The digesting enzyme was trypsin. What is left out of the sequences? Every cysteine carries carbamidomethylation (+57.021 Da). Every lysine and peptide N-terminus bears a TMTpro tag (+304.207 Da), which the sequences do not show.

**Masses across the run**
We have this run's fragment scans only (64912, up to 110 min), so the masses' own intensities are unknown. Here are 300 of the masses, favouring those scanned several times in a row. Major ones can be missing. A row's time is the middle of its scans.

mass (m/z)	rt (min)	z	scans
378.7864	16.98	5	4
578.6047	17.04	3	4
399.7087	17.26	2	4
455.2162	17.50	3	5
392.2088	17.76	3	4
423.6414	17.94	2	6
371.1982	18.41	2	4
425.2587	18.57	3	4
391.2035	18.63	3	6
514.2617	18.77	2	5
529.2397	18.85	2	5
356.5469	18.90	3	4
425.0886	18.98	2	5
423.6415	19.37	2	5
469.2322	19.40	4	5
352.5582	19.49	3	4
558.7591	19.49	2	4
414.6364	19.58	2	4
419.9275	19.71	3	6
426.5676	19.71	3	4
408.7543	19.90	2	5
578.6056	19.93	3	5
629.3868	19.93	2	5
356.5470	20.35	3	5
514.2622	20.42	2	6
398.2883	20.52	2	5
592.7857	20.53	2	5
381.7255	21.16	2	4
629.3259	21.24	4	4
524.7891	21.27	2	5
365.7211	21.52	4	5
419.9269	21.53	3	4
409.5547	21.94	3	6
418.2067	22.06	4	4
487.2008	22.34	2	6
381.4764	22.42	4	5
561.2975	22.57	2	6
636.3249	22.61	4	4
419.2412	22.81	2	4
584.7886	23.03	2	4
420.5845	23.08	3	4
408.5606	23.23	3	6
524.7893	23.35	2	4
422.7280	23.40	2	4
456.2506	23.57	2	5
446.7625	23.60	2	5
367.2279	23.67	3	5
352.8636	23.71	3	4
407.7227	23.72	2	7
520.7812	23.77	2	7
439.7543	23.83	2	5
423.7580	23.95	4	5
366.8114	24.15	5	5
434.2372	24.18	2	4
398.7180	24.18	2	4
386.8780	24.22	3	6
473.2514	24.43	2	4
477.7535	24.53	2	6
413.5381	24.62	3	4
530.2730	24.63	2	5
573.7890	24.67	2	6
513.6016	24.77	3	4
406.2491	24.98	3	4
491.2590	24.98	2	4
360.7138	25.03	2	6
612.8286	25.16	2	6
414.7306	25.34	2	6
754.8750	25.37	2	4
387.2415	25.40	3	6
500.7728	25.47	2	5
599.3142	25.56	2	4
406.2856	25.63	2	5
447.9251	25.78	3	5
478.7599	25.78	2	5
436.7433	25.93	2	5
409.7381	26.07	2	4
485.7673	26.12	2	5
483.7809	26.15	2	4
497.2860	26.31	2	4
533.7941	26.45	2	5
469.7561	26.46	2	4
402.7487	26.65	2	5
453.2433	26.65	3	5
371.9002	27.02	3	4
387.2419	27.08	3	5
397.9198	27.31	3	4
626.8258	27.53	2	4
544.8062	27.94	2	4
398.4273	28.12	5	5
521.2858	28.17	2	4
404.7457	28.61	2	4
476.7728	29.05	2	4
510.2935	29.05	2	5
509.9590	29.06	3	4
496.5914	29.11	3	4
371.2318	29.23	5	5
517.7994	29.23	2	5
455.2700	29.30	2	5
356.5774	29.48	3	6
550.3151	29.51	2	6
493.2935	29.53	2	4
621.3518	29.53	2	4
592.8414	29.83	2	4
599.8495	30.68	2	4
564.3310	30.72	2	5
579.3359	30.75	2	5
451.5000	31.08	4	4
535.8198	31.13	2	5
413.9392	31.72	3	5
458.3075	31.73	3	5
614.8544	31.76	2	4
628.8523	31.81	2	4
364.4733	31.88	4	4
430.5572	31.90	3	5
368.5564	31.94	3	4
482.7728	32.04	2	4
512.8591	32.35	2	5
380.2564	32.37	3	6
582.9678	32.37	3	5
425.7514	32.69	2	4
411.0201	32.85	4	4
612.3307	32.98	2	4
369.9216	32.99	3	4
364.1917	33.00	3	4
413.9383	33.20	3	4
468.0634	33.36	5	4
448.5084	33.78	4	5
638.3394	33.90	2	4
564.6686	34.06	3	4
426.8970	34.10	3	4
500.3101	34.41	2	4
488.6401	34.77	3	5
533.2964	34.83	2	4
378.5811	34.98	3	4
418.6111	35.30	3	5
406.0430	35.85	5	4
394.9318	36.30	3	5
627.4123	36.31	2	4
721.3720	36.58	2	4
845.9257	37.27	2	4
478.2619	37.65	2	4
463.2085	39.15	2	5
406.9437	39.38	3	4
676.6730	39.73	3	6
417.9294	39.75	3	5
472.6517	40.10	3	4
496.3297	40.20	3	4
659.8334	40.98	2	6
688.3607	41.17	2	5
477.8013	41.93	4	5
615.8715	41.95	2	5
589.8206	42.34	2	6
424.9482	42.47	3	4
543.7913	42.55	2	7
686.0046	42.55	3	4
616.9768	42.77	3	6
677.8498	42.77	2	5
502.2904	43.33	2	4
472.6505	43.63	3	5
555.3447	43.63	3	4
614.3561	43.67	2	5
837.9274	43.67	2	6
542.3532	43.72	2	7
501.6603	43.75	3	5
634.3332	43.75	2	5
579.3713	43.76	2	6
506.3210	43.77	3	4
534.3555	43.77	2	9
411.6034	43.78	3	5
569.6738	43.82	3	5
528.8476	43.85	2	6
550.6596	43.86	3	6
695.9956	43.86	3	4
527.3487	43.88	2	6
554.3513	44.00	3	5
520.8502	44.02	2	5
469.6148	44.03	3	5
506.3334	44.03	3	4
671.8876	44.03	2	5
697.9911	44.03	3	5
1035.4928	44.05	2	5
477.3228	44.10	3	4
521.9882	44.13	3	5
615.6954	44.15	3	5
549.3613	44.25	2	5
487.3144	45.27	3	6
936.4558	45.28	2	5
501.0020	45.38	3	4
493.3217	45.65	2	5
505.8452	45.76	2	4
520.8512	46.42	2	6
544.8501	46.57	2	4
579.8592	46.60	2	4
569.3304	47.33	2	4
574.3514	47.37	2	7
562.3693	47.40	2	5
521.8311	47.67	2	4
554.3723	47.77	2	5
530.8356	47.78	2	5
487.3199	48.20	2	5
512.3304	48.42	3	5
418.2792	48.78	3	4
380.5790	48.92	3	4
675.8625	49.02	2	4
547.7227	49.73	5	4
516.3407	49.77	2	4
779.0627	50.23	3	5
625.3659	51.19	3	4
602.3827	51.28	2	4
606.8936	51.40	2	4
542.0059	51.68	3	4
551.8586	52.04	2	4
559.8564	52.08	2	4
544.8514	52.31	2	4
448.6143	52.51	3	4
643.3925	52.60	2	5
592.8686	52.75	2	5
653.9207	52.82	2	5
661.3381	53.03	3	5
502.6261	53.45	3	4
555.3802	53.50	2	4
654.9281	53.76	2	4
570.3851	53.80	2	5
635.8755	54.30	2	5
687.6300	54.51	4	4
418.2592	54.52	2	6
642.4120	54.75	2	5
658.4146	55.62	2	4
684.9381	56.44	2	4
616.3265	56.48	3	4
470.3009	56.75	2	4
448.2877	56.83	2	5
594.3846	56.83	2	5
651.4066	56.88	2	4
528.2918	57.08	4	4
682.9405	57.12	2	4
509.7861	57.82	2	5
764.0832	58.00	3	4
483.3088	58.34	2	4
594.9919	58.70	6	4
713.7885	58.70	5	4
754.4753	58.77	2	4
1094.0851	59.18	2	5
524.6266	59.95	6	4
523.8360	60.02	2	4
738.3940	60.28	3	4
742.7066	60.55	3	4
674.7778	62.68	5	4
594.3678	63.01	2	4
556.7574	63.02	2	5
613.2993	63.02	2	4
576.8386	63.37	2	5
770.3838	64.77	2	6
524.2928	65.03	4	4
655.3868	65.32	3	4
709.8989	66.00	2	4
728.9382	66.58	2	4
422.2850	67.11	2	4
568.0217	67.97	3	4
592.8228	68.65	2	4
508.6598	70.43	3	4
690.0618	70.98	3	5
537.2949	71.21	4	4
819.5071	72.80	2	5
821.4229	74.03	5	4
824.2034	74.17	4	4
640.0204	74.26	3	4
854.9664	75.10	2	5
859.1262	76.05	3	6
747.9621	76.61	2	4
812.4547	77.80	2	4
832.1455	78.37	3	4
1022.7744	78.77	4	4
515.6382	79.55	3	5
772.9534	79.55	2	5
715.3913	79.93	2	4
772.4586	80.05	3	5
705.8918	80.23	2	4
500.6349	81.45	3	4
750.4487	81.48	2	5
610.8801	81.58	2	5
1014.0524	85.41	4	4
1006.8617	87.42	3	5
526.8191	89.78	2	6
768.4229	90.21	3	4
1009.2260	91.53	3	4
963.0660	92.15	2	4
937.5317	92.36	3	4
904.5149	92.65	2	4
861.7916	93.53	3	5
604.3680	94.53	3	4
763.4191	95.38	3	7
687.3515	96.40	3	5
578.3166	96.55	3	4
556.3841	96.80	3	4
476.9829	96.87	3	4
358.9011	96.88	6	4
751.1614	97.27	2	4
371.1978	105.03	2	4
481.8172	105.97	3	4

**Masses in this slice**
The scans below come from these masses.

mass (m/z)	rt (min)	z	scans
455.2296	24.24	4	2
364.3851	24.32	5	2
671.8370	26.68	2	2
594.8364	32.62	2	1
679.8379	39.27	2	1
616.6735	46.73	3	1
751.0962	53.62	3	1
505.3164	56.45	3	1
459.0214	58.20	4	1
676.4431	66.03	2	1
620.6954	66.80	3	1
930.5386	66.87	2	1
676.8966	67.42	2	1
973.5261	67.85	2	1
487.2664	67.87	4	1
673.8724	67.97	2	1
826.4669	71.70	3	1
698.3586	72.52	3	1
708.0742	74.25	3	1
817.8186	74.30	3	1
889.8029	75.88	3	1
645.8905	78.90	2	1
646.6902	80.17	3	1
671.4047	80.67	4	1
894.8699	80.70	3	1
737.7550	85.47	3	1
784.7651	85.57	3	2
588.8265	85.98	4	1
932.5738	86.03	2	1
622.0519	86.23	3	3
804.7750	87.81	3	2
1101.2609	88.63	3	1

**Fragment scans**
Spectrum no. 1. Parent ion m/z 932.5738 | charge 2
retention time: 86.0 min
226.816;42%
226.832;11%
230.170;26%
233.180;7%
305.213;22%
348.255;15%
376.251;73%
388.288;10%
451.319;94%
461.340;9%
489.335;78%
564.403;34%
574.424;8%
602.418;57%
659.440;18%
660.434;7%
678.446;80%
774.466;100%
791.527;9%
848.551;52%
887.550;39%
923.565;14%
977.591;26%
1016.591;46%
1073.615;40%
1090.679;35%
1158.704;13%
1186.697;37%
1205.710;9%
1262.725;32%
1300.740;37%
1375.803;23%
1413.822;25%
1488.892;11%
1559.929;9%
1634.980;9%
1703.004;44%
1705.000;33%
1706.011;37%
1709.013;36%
Proposed sequence: ALLGDIEGINIK
Match probability: 99%
Alternatives: none found
Peak assignments:
whole tag	305.213
a1	348.255
b1	376.251
y1	451.319
a2	461.340
b2	489.335
y2	564.403
a3	574.424
b3	602.418
b4	659.440
y3-H2O	660.434
y3	678.446
b5	774.466
y4	791.527
y5	848.551
b6	887.550
p-H2O++	923.565
y6	977.591
b7	1016.591
b8	1073.615
y7	1090.679
a9	1158.704
b9	1186.697
y8	1205.710
y9	1262.725
b10	1300.740
y10	1375.803
b11	1413.822
y11	1488.892

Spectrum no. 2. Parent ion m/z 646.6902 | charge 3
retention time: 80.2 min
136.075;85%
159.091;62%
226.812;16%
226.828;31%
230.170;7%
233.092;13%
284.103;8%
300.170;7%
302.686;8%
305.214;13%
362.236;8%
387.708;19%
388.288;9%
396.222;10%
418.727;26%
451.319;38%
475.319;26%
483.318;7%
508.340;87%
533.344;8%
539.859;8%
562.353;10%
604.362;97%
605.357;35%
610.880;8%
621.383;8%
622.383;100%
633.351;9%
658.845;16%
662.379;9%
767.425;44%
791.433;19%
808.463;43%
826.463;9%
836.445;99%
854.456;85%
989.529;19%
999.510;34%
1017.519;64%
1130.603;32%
Proposed sequence: GLEYSYLWNGK
Match probability: 99%
Alternatives: none found
Peak assignments:
imm Y	136.075
imm W	159.091
internal LW	300.170
whole tag	305.214
b1	362.236
y4-NH3++	396.222
y1	451.319
b2	475.319
y2	508.340
b3	604.362
y3-NH3	605.357
y3	622.383
y8-H2O++	658.845
b4	767.425
y4-NH3	791.433
y4	808.463
a5	826.463
b5-H2O	836.445
b5	854.456
a6	989.529
b6-H2O	999.510
b6	1017.519
b7	1130.603

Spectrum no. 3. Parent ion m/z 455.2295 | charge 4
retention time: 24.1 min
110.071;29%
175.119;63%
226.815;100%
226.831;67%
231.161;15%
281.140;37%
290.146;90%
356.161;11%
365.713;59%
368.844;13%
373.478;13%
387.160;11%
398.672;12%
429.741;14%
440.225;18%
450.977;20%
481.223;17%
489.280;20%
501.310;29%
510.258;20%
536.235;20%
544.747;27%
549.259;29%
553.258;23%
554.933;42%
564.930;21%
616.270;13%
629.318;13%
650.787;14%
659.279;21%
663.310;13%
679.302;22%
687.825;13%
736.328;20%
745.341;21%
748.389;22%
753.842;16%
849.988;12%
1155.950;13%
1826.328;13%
Proposed sequence: RGPDQFHDRDDR
Match probability: 99%
Alternatives: none found
Peak assignments:
imm H	110.071
y1	175.119
b1++	231.161
y4++	281.140
y2	290.146
b4++	365.713
y3-H2O	387.160
y6-NH3++	398.672
b5++	429.741
p-NH3++++	450.977
b2-NH3	501.310
b10+++	510.258
y8-NH3++	536.235
y8++	544.747
b8++	629.318
y10++	650.787
y5-NH3	659.279
y11++	679.302

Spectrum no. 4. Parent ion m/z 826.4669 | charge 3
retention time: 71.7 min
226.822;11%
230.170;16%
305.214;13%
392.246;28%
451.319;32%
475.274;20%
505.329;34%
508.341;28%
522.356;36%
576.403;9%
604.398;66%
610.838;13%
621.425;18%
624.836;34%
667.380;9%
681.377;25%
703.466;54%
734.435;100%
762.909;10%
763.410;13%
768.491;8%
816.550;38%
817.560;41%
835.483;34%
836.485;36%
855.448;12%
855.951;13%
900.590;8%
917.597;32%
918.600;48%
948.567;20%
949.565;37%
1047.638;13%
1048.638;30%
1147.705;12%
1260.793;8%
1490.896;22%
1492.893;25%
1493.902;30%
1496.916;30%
Proposed sequence: RYPLDNGQLYQGFVAK
Match probability: 99%
Alternatives: none found
Peak assignments:
whole tag	305.214
y1	451.319
b5++	475.274
y2-NH3	505.329
y2	522.356
y3-NH3	604.398
y3	621.425
b8++	624.836
b9++	681.377
b10++	762.909
b10++ iso1	763.410
y4	768.491
b12++	855.448
b12++ iso1	855.951

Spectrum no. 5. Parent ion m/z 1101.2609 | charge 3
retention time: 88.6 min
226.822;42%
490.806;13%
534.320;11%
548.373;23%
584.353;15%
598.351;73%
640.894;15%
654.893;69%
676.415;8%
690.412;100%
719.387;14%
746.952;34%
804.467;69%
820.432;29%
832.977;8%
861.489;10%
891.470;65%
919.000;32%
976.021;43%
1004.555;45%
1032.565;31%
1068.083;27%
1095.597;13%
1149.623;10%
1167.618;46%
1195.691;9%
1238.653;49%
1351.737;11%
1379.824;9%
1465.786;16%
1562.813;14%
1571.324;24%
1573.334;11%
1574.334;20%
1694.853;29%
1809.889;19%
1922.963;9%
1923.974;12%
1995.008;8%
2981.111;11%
Proposed sequence: KNESQLALDGGDNLAYIATSMVNLR
Match probability: 99%
Alternatives: none found
Peak assignments:
b3++	490.806
b4++	534.320
b5++	598.351
b6++	654.893
b7++	690.412
y6	719.387
b8++	746.952
b9++	804.467
y7	820.432
b10++	832.977
b11++	861.489
y8	891.470
b12++	919.000
b13++	976.021
y9	1004.555
b14++	1032.565
b15++	1068.083
b16++	1149.623
y10	1167.618
b5	1195.691
y11	1238.653
y12	1351.737
b7	1379.824
y13	1465.786
y14-H2O	1562.813
y16	1694.853
y17	1809.889
y18	1922.963
y18 iso1	1923.974

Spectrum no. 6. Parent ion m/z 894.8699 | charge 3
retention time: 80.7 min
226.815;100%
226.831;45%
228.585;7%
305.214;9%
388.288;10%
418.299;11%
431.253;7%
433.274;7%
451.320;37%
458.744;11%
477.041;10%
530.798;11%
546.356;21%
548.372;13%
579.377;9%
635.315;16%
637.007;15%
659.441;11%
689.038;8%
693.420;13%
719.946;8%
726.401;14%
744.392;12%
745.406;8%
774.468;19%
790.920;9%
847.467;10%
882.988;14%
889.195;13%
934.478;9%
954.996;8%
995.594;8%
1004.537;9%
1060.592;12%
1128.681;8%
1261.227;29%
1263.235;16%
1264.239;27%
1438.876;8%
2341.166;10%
Proposed sequence: GALIDSQAAIEALKNQK
Match probability: 99%
Alternatives: none found
Peak assignments:
whole tag	305.214
b2	433.274
y1	451.320
b3	546.356
y2	579.377
b4	659.441
y3	693.420
y7++	719.946
b5	774.468
p-NH3+++	889.195
b14++	995.594
b8	1060.592
y7	1438.876

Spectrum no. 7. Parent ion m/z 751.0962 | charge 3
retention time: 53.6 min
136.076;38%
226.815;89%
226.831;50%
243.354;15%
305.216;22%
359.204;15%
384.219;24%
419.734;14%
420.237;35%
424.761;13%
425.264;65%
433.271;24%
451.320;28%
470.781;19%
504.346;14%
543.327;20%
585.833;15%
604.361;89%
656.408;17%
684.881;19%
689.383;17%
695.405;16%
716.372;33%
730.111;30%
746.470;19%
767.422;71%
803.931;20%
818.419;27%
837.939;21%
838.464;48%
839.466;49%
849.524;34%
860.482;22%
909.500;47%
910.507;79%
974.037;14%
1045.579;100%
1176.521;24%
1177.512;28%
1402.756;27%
Proposed sequence: QVLTHGFTVDGQGRK
Match probability: 99%
Alternatives: none found
Peak assignments:
whole tag	305.216
y5++	425.264
b1	433.271
y1	451.320
b6++	470.781
a2	504.346
b8-H2O++	585.833
y10++	684.881
b4	746.470
y12++	803.931
y5	849.524
y13++	860.482
b10	1402.756
Likely co-fragmented peptide: ELGYAAVDDETTQQTM(ox)R, charge 3, m/z 750.03; its peaks: b3 604.361, b4 767.422, b5 838.464, b6 909.500

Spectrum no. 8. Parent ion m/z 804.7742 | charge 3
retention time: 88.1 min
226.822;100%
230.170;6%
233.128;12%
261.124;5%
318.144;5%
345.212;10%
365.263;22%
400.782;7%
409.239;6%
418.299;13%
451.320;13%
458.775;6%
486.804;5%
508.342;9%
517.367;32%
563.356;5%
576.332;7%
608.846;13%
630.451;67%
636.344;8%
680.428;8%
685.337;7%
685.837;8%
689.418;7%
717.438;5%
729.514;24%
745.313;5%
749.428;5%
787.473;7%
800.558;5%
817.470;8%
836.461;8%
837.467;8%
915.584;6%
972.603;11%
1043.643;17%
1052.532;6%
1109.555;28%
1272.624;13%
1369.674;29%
Proposed sequence: IVIVAN(deam)GAPYGSESLFNSLR
Match probability: 99%
Alternatives: none found
Peak assignments:
internal PY-CO	233.128
internal PY	261.124
internal PYG	318.144
b1	418.299
b2	517.367
b3	630.451
y5	636.344
y12++	685.337
y12++ iso1	685.837
b4	729.514
y6	749.428
b5	800.558
y7	836.461
y7 iso1	837.467
b6	915.584
b7	972.603
b8	1043.643
y9	1052.532
y10	1109.555
y11	1272.624
y12	1369.674

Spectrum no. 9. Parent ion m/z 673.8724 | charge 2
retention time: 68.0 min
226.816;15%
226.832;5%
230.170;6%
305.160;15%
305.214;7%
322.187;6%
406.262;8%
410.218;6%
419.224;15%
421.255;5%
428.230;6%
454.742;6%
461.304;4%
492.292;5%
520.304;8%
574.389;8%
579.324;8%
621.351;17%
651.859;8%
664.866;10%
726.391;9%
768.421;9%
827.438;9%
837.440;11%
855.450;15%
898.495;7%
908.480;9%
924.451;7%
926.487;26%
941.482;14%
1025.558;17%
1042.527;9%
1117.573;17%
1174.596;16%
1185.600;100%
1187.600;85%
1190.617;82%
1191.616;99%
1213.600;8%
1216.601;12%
Proposed sequence: TNTFSAVFR
Match probability: 99%
Alternatives: none found
Peak assignments:
y2-NH3	305.160
whole tag	305.214
y2	322.187
b1	406.262
y3	421.255
y4	492.292
b2	520.304
y5	579.324
b3	621.351
p-H2O++	664.866
y6	726.391
b4	768.421
y7	827.438
b5-H2O	837.440
b5	855.450
a6	898.495
b6-H2O	908.480
y8-NH3	924.451
b6	926.487
y8	941.482
b7	1025.558

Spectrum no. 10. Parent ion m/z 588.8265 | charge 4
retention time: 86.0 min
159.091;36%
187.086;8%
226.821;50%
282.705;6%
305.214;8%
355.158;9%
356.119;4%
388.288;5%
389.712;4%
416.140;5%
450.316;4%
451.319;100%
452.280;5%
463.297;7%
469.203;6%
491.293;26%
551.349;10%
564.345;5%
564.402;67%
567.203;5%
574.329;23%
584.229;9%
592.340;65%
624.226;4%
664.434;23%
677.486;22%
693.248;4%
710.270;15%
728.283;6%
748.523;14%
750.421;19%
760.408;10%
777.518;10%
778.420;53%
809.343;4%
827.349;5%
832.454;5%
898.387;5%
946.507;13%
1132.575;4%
Proposed sequence: WTWPAGENDGSVALLK
Match probability: 99%
Alternatives: none found
Peak assignments:
imm W	159.091
y2++	282.705
whole tag	305.214
internal PAGE	355.158
internal GEND	416.140
y1	451.319
a1	463.297
internal PAGEN	469.203
b1	491.293
a2	564.345
y2	564.402
b2-H2O	574.329
internal PAGEND	584.229
b2	592.340
y3	677.486
y4	748.523
a3	750.421
b3-H2O	760.408
b3	778.420
b5	946.507
b7	1132.575

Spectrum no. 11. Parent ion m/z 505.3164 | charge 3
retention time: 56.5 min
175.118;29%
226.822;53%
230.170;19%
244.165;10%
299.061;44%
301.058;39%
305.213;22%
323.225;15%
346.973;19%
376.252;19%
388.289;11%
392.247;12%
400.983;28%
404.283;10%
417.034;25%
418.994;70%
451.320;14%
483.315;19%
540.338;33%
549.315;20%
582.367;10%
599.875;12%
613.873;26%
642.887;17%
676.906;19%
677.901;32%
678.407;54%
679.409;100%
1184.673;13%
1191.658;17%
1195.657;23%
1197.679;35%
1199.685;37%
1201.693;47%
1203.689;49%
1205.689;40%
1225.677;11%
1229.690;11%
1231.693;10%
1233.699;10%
Proposed sequence: VKENFLR
Match probability: 90%
Alternatives: none found
Peak assignments:
y1	175.118
whole tag	305.213
b1	404.283
b3++	483.315
b4++	540.338
y4	549.315
b5++	613.873

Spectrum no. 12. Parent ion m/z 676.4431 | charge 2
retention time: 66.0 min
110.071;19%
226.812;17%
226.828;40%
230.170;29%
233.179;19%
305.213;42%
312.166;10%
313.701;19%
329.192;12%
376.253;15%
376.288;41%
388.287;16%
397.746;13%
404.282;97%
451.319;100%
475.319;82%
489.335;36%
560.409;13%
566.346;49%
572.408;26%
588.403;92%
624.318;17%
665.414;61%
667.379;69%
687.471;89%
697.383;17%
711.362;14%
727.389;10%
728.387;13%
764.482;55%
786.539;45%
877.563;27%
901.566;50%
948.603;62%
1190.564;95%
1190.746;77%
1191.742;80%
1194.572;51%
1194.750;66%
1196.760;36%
Proposed sequence: VAIVVDK
Match probability: 99%
Alternatives: none found
Peak assignments:
whole tag	305.213
a1	376.288
b1	404.282
y1	451.319
b2	475.319
a3	560.409
y2	566.346
b3	588.403
y3	665.414
b4	687.471
y4	764.482
b5	786.539
y5	877.563
b6	901.566
y6	948.603

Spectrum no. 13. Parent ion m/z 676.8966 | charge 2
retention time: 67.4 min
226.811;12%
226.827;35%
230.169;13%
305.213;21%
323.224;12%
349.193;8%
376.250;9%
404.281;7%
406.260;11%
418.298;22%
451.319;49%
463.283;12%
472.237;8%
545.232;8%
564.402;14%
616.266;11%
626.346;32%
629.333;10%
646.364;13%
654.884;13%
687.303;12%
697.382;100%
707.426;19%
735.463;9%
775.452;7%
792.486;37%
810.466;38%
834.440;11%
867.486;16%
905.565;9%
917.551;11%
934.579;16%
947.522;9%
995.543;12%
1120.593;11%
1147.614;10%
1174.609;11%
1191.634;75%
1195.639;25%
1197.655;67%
Proposed sequence: TLSTPLFNR
Match probability: 90%
Alternatives: none found
Peak assignments:
whole tag	305.213
b1	406.260
y5-NH3	629.333
y5	646.364
b4	707.426
y7	834.440
b6	917.551
y8	947.522
Likely co-fragmented peptide: ASYAIGQQIGGNLK, charge 3, m/z 676.73; its peaks: y1 451.319, b2 463.283, y2 564.402, b3 626.346, b4 697.382, y4 735.463, y5 792.486, b5 810.466, b6 867.486, y6 905.565, b7 995.543

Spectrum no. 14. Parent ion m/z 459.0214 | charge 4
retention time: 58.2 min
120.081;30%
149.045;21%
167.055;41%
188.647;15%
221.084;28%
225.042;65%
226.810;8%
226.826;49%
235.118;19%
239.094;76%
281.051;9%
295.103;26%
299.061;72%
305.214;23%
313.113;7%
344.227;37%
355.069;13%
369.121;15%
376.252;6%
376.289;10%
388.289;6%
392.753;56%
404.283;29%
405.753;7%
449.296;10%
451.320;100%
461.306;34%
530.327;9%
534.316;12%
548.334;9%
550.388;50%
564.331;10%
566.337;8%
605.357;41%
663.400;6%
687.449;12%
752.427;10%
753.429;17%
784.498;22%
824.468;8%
Proposed sequence: VGSCGAVLPHVK picked at isotope +1
Match probability: 99%
Alternatives: none found
Peak assignments:
whole tag	305.214
y3++	344.227
a1	376.289
y4++	392.753
b1	404.283
y5++	449.296
y1	451.320
b2	461.306
b3-H2O	530.327
b3	548.334
y2	550.388
y3	687.449
y4	784.498

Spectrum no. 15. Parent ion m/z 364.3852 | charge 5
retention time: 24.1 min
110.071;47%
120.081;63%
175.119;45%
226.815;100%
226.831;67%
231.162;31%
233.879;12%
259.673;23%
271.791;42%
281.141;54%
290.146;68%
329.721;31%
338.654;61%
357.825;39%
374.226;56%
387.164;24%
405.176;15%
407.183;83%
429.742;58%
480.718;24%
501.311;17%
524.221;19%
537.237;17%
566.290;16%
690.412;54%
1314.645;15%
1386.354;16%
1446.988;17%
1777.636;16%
The same neutral mass as scan 3, at another charge and at about the same time. Shared peaks include scan 3's b1++, b5++, y1, y2 and y4++.
Proposed sequence: RGPDQFHDRDDR
Match probability: 99%
Alternatives: none found
Peak assignments:
imm H	110.071
imm F	120.081
y1	175.119
b1++	231.162
b2++	259.673
y6+++	271.791
y4++	281.141
y2	290.146
y5++	338.654
y3-H2O	387.164
y3	405.176
y6++	407.183
b5++	429.742
y7++	480.718
b2-NH3	501.311
internal HDRD	524.221

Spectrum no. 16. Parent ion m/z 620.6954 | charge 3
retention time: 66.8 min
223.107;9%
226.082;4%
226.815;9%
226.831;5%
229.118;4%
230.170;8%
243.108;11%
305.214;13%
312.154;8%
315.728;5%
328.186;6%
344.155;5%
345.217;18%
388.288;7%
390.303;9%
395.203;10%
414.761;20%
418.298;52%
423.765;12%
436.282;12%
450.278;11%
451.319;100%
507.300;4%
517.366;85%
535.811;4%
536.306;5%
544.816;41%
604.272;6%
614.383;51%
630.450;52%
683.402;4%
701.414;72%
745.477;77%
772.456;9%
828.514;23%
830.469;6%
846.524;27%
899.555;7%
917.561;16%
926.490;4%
Proposed sequence: IVLDTANGASYK
Match probability: 99%
Alternatives: none found
Peak assignments:
internal LD	229.118
internal ANG	243.108
whole tag	305.214
internal VLD	328.186
internal TANG	344.155
a1	390.303
b1	418.298
y1	451.319
b2	517.366
y2	614.383
b3	630.450
y3-H2O	683.402
y3	701.414
b4	745.477
y4	772.456
b5-H2O	828.514
b5	846.524
b6-H2O	899.555
b6	917.561
y6-NH3	926.490

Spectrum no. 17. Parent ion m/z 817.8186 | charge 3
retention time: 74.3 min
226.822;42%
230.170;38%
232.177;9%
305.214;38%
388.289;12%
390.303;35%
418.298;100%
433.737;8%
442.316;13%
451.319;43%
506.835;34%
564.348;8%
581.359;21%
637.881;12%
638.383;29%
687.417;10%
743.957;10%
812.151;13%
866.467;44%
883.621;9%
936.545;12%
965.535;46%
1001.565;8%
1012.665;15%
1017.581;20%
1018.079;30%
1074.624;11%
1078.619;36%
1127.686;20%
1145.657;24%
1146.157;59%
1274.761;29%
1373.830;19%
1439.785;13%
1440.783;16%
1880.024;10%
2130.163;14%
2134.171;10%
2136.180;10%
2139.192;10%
Proposed sequence: IYGGGGGVIVFDEKK
Match probability: 99%
Alternatives: none found
Peak assignments:
whole tag	305.214
a1	390.303
b1	418.298
y2++	442.316
y1	451.319
y3++	506.835
y4++	564.348
b2	581.359
y5++	637.881
b3	638.383
y6++	687.417
y7++	743.957
b7	866.467
y2	883.621
b8	965.535
y3	1012.665
y14++	1017.581
y14++ iso1	1018.079
b9	1078.619
y4	1127.686
y5	1274.761
y6	1373.830
b12	1439.785
b12 iso1	1440.783

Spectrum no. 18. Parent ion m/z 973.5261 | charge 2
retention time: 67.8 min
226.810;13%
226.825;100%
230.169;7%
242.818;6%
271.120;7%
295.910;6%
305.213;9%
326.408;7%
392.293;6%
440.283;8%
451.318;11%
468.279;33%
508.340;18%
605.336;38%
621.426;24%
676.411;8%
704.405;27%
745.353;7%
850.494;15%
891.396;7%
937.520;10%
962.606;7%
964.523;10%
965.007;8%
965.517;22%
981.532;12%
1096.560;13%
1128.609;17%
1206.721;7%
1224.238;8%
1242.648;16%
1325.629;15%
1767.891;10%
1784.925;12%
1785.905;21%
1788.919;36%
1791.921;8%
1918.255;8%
Proposed sequence: YHVNFMGGDLGK
Match probability: 99%
Alternatives: none found
Peak assignments:
whole tag	305.213
a1	440.283
y1	451.318
b1	468.279
y2	508.340
b2	605.336
y3	621.426
a3	676.411
b3	704.405
y6	850.494
a5	937.520
p-H2O++	964.523
p-NH3++	965.007
b5	965.517
y7	981.532
b6	1096.560
y8	1128.609
y9	1242.648
b9	1325.629

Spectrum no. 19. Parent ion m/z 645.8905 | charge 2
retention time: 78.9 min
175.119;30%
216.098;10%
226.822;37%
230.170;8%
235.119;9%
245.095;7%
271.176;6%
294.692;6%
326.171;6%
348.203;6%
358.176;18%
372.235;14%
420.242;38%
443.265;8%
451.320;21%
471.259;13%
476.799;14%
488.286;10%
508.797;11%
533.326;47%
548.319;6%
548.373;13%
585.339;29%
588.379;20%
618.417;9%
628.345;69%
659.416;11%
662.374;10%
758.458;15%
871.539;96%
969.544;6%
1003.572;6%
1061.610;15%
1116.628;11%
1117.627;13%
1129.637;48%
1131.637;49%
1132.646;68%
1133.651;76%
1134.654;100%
Proposed sequence: DLLPPYLR
Match probability: 98%
Alternatives: none found
Peak assignments:
y1	175.119
y2-NH3	271.176
internal PPY	358.176
b1	420.242
internal LPPY	471.259
b2	533.326
y4	548.319
a3	618.417
y5-NH3	628.345
y6	758.458
y7	871.539
b6	1003.572

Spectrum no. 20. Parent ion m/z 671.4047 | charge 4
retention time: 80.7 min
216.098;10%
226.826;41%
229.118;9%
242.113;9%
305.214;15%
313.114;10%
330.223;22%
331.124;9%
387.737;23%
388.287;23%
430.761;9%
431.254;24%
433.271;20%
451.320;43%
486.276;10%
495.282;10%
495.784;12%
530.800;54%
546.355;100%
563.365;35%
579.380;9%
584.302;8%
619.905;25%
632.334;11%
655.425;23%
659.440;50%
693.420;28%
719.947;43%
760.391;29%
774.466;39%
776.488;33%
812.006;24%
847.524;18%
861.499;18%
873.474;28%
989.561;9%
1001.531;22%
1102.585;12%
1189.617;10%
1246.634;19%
Same neutral mass as scan 6, at another charge and at about the same time. Recurring here: that scan's b2, b3, b4, b5, y1, y2, y3 and y7++.
Proposed sequence: GALIDSQAAIEALKNQK
Match probability: 99%
Alternatives: none found
Peak assignments:
internal SQ	216.098
internal ID	229.118
whole tag	305.214
internal DSQ-H2O	313.114
internal DSQ	331.124
b2	433.271
y1	451.320
b3	546.355
y4++	563.365
y2	579.380
y5++	619.905
y6++	655.425
b4	659.440
y3	693.420
y7++	719.947
b5	774.466
y8++	776.488
y9++	812.006
y10++	847.524
b6	861.499
b7	989.561

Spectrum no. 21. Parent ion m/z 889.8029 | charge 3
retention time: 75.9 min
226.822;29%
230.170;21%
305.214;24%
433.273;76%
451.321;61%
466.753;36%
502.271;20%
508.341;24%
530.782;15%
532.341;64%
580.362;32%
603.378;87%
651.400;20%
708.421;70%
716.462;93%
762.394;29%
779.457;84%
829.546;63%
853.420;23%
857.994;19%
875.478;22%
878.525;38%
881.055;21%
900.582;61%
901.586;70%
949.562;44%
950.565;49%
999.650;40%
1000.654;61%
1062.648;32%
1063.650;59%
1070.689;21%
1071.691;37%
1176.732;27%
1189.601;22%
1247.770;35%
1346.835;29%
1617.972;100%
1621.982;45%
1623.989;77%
Proposed sequence: EAEQLGAGEIVVNSIDDDGK
Match probability: 90%
Alternatives: none found
Peak assignments:
whole tag	305.214
y1	451.321
y2	508.341
b4	762.394
y5	853.420
b5	875.478
b9	1189.601

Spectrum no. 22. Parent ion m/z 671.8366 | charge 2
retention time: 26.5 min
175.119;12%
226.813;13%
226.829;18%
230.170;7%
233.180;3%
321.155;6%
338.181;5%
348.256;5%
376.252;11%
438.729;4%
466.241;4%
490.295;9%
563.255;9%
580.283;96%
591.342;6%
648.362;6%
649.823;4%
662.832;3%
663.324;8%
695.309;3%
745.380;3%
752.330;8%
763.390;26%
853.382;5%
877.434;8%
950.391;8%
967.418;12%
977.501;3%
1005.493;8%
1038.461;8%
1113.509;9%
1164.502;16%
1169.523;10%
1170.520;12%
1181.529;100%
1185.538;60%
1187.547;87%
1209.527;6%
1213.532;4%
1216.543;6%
Proposed sequence: ANTGDNQYR
Match probability: 99%
Alternatives: none found
Peak assignments:
y1	175.119
y2-NH3	321.155
y2	338.181
a1	348.256
b1	376.252
y3	466.241
b2	490.295
y4-NH3	563.255
y4	580.283
b3	591.342
b4	648.362
p-H2O++	662.832
p-NH3++	663.324
y5	695.309
b5-H2O	745.380
y6	752.330
b5	763.390
y7	853.382
b6	877.434
y8-NH3	950.391
y8	967.418
a7	977.501
b7	1005.493

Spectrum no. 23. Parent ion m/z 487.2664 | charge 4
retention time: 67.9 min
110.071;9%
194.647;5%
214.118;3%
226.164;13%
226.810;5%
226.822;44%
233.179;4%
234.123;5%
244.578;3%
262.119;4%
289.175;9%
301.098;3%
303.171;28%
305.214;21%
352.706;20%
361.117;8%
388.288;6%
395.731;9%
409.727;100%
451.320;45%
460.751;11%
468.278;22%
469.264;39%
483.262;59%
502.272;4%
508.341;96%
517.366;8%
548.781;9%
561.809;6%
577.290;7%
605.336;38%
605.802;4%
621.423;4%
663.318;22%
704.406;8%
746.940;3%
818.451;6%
The same neutral mass as scan 18, at another charge and at about the same time. Shared peaks include scan 18's b1, b2, b3, y1, y2 and y3.
Proposed sequence: YHVNFMGGDLGK
Match probability: 99%
Alternatives: none found
Peak assignments:
imm H	110.071
internal VN	214.118
y1++	226.164
internal NF-CO	234.123
internal NF	262.119
b2++	303.171
whole tag	305.214
b3++	352.706
internal MGGD	361.117
b4++	409.727
y1	451.320
b1	468.278
b5++	483.262
y2	508.341
b6++	548.781
b7++	577.290
b2	605.336
b8++	605.802
y3	621.423
b9++	663.318
b3	704.406
b4	818.451

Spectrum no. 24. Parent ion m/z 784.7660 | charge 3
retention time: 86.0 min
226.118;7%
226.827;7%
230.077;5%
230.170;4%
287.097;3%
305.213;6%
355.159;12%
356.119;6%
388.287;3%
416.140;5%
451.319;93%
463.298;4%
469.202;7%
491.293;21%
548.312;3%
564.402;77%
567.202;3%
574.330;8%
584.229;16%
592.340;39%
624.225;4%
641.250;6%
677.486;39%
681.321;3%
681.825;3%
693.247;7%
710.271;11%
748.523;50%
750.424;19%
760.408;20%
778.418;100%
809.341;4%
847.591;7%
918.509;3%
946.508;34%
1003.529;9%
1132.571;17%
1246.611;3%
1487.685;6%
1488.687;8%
The same neutral mass as scan 10, at another charge and at about the same time. Shared peaks include that scan's b2, b3, b5, b7, y1, y2, y3 and y4.
Proposed sequence: WTWPAGENDGSVALLK
Match probability: 99%
Alternatives: none found
Peak assignments:
internal PAG	226.118
internal ND	230.077
internal NDG	287.097
whole tag	305.213
internal PAGE	355.159
internal GEND	416.140
y1	451.319
a1	463.298
internal PAGEN	469.202
b1	491.293
y2	564.402
b2-H2O	574.330
internal PAGEND	584.229
b2	592.340
y3	677.486
y4	748.523
a3	750.424
b3-H2O	760.408
b3	778.418
y5	847.591
a5	918.509
b5	946.508
b6	1003.529
b7	1132.571
b8	1246.611
b11-H2O	1487.685
b11-H2O iso1	1488.687

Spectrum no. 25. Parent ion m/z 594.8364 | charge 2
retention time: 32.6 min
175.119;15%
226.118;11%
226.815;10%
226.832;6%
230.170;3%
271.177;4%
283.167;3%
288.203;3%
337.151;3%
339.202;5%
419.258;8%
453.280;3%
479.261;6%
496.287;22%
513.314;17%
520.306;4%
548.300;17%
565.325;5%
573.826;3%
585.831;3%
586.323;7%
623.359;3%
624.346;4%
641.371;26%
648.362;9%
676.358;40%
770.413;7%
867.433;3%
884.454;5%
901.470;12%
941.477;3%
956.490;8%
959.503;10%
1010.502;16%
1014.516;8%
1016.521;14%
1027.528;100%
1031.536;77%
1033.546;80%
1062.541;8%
Proposed sequence: NEQPQIR
Match probability: 99%
Alternatives: none found
Peak assignments:
y1	175.119
y2-NH3	271.177
y2	288.203
internal PQI	339.202
b1	419.258
y4-NH3	496.287
y4	513.314
a2	520.306
b2	548.300
p-H2O++	585.831
p-NH3++	586.323
y5-NH3	624.346
y5	641.371
a3	648.362
b3	676.358
y6	770.413
b5	901.470

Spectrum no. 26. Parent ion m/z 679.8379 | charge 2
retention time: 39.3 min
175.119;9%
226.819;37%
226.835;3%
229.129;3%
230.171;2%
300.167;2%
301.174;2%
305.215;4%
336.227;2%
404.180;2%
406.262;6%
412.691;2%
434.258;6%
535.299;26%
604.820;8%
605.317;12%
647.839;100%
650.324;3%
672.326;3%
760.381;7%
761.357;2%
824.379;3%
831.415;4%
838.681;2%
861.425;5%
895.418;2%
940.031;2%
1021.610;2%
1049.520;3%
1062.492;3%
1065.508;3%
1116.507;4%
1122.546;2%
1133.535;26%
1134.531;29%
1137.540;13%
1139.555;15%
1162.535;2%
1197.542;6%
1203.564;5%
Proposed sequence: EM(ox)QDAFAAR
Match probability: 99%
Alternatives: none found
Peak assignments:
y1	175.119
y2-NH3	229.129
y3-NH3	300.167
whole tag	305.215
a1	406.262
b1	434.258
y5	535.299
p-CH4SO++	647.839
y6	650.324
y7-H2O	760.381
y7-NH3	761.357
b4	824.379
b5-CH4SO	831.415
y8-CH4SO	861.425
b5	895.418
b7-CH4SO	1049.520

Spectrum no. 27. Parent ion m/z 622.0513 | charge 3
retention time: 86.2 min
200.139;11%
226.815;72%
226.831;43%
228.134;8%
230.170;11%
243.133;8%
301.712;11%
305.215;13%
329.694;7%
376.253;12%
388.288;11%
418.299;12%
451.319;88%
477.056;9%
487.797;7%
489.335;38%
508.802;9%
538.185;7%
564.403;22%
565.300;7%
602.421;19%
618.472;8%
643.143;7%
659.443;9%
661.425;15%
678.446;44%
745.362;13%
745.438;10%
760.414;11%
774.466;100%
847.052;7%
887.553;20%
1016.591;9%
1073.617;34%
The same neutral mass as scan 1, in a different charge state and at about the same time. The peaks in common include that scan's b4, b5, b6, b7, b8, y1, y2 and y3.
Proposed sequence: ALLGDIEGINIK
Match probability: 99%
Alternatives: none found
Peak assignments:
internal IN-CO	200.139
internal IN	228.134
internal IE	243.133
whole tag	305.215
b1	376.253
y1	451.319
b2	489.335
y2	564.403
b3	602.421
b4	659.443
y3-NH3	661.425
y3	678.446
b5	774.466
b6	887.553
b7	1016.591
b8	1073.617

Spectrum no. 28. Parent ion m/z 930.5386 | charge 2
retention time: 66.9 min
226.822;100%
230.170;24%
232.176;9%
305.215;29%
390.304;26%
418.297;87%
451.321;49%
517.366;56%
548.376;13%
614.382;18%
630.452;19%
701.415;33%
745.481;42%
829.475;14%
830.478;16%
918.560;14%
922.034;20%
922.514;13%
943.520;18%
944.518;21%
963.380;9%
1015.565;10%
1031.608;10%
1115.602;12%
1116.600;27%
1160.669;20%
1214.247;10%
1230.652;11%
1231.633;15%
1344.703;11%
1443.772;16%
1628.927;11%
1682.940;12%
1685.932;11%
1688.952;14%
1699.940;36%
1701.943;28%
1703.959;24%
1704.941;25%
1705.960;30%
Same neutral mass as scan 16, in a different charge state and at about the same time. Recurring here: scan 16's b1, b2, b3, b4, y1, y2 and y3.
Proposed sequence: IVLDTANGASYK
Match probability: 99%
Alternatives: none found
Peak assignments:
whole tag	305.215
a1	390.304
b1	418.297
y1	451.321
b2	517.366
y2	614.382
b3	630.452
y3	701.415
b4	745.481
y5	829.475
p-NH3++	922.034
y6	943.520
y6 iso1	944.518
b7	1031.608
y8	1115.602

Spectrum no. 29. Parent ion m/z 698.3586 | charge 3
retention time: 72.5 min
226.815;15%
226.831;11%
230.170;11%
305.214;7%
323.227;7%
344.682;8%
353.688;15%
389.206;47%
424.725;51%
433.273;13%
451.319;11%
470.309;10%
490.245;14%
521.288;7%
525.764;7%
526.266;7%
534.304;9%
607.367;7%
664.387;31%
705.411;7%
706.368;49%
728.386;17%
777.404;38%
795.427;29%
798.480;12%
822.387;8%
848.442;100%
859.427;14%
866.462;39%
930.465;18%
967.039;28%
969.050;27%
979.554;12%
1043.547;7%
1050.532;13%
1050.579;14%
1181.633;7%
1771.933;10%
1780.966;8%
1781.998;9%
Proposed sequence: QGTDAAMALAMGHVM(ox)LR
Match probability: 99%
Alternatives: none found
Peak assignments:
whole tag	305.214
b1	433.273
y4-CH4SO	470.309
y4	534.304
y5-CH4SO	607.367
y6-CH4SO	664.387
b4	706.368
y6	728.386
b5	777.404
y7-CH4SO	795.427
y16-NH3++	822.387
b6	848.442
y7	859.427
y8-CH4SO	866.462
y8	930.465
y9-CH4SO	979.554
y9	1043.547
y11-CH4SO	1181.633

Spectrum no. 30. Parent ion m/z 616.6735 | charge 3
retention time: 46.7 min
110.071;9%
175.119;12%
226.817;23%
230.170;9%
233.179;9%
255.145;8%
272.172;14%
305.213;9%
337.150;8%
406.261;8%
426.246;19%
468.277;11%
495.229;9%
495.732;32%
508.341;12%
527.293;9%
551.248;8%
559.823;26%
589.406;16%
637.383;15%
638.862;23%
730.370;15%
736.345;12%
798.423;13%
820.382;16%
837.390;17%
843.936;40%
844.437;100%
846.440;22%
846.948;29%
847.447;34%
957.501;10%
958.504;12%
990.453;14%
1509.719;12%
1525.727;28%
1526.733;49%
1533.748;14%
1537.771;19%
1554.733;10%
Proposed sequence: YFDNKHYPR
Match probability: 99%
Alternatives: none found
Peak assignments:
imm H	110.071
y1	175.119
y2-NH3	255.145
y2	272.172
whole tag	305.213
b1	468.277
y6++	559.823
b5++	638.862
b3	730.370

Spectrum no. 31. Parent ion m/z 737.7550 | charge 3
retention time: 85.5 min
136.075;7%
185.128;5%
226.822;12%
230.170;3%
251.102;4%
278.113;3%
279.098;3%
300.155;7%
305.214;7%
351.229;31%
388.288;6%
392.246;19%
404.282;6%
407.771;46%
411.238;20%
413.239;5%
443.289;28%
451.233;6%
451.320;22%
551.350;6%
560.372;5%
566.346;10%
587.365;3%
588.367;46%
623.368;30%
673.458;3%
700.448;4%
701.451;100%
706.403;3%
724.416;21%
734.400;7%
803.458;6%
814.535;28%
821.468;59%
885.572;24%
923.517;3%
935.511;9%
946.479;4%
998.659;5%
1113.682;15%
Proposed sequence: SPVLLALDYNPTGDK
Match probability: 99%
Alternatives: none found
Peak assignments:
imm Y	136.075
internal LA	185.128
internal DY-CO	251.102
internal YN	278.113
internal DY	279.098
internal ALD	300.155
whole tag	305.214
b1	392.246
y5++	411.238
internal LALD	413.239
y1	451.320
a3	560.372
y2	566.346
b3	588.367
y3	623.368
a4	673.458
b4	701.451
y4-H2O	706.403
y4	724.416
y5-H2O	803.458
b5	814.535
y5	821.468
b6	885.572
y6	935.511
b7	998.659
b8	1113.682

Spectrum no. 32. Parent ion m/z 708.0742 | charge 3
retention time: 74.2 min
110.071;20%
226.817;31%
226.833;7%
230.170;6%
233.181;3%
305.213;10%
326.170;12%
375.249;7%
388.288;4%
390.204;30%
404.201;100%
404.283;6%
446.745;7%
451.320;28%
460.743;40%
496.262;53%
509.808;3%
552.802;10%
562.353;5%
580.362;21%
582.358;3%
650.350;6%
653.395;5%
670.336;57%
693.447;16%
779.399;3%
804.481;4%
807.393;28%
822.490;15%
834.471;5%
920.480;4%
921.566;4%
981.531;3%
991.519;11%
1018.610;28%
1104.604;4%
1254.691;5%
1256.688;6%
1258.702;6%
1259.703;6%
Proposed sequence: YSDHIALPVEIEK
Match probability: 99%
Alternatives: none found
Peak assignments:
imm H	110.071
whole tag	305.213
internal PVE	326.170
b4++	404.201
y1	451.320
b5++	460.743
b6++	496.262
y6++	509.808
b7++	552.802
y2-H2O	562.353
y2	580.362
b3	670.336
y3	693.447
a4	779.399
y4-H2O	804.481
b4	807.393
y4	822.490
b5	920.480
y5	921.566
b6	991.519
y6	1018.610
b7	1104.604

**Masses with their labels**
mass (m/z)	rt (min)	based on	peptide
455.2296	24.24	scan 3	RGPDQFHDRDDR
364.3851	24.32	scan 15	RGPDQFHDRDDR
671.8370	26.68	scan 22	ANTGDNQYR
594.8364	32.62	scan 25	NEQPQIR
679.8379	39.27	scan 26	EM(ox)QDAFAAR
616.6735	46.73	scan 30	YFDNKHYPR
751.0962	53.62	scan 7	QVLTHGFTVDGQGRK
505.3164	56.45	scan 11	VKENFLR
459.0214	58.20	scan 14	VGSCGAVLPHVK picked at isotope +1
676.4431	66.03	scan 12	VAIVVDK
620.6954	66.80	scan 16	IVLDTANGASYK
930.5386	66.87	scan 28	IVLDTANGASYK
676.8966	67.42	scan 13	TLSTPLFNR
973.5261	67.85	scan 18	YHVNFMGGDLGK
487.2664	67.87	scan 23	YHVNFMGGDLGK
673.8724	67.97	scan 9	TNTFSAVFR
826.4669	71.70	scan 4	RYPLDNGQLYQGFVAK
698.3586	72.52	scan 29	QGTDAAMALAMGHVM(ox)LR
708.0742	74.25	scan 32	YSDHIALPVEIEK
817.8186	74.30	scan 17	IYGGGGGVIVFDEKK
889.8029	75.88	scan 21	EAEQLGAGEIVVNSIDDDGK
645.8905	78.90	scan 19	DLLPPYLR
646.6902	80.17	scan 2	GLEYSYLWNGK
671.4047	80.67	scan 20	GALIDSQAAIEALKNQK
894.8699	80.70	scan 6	GALIDSQAAIEALKNQK
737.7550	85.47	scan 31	SPVLLALDYNPTGDK
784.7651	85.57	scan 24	WTWPAGENDGSVALLK
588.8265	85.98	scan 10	WTWPAGENDGSVALLK
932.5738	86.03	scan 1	ALLGDIEGINIK
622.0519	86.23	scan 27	ALLGDIEGINIK
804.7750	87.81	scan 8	IVIVAN(deam)GAPYGSESLFNSLR
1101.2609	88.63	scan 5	KNESQLALDGGDNLAYIATSMVNLR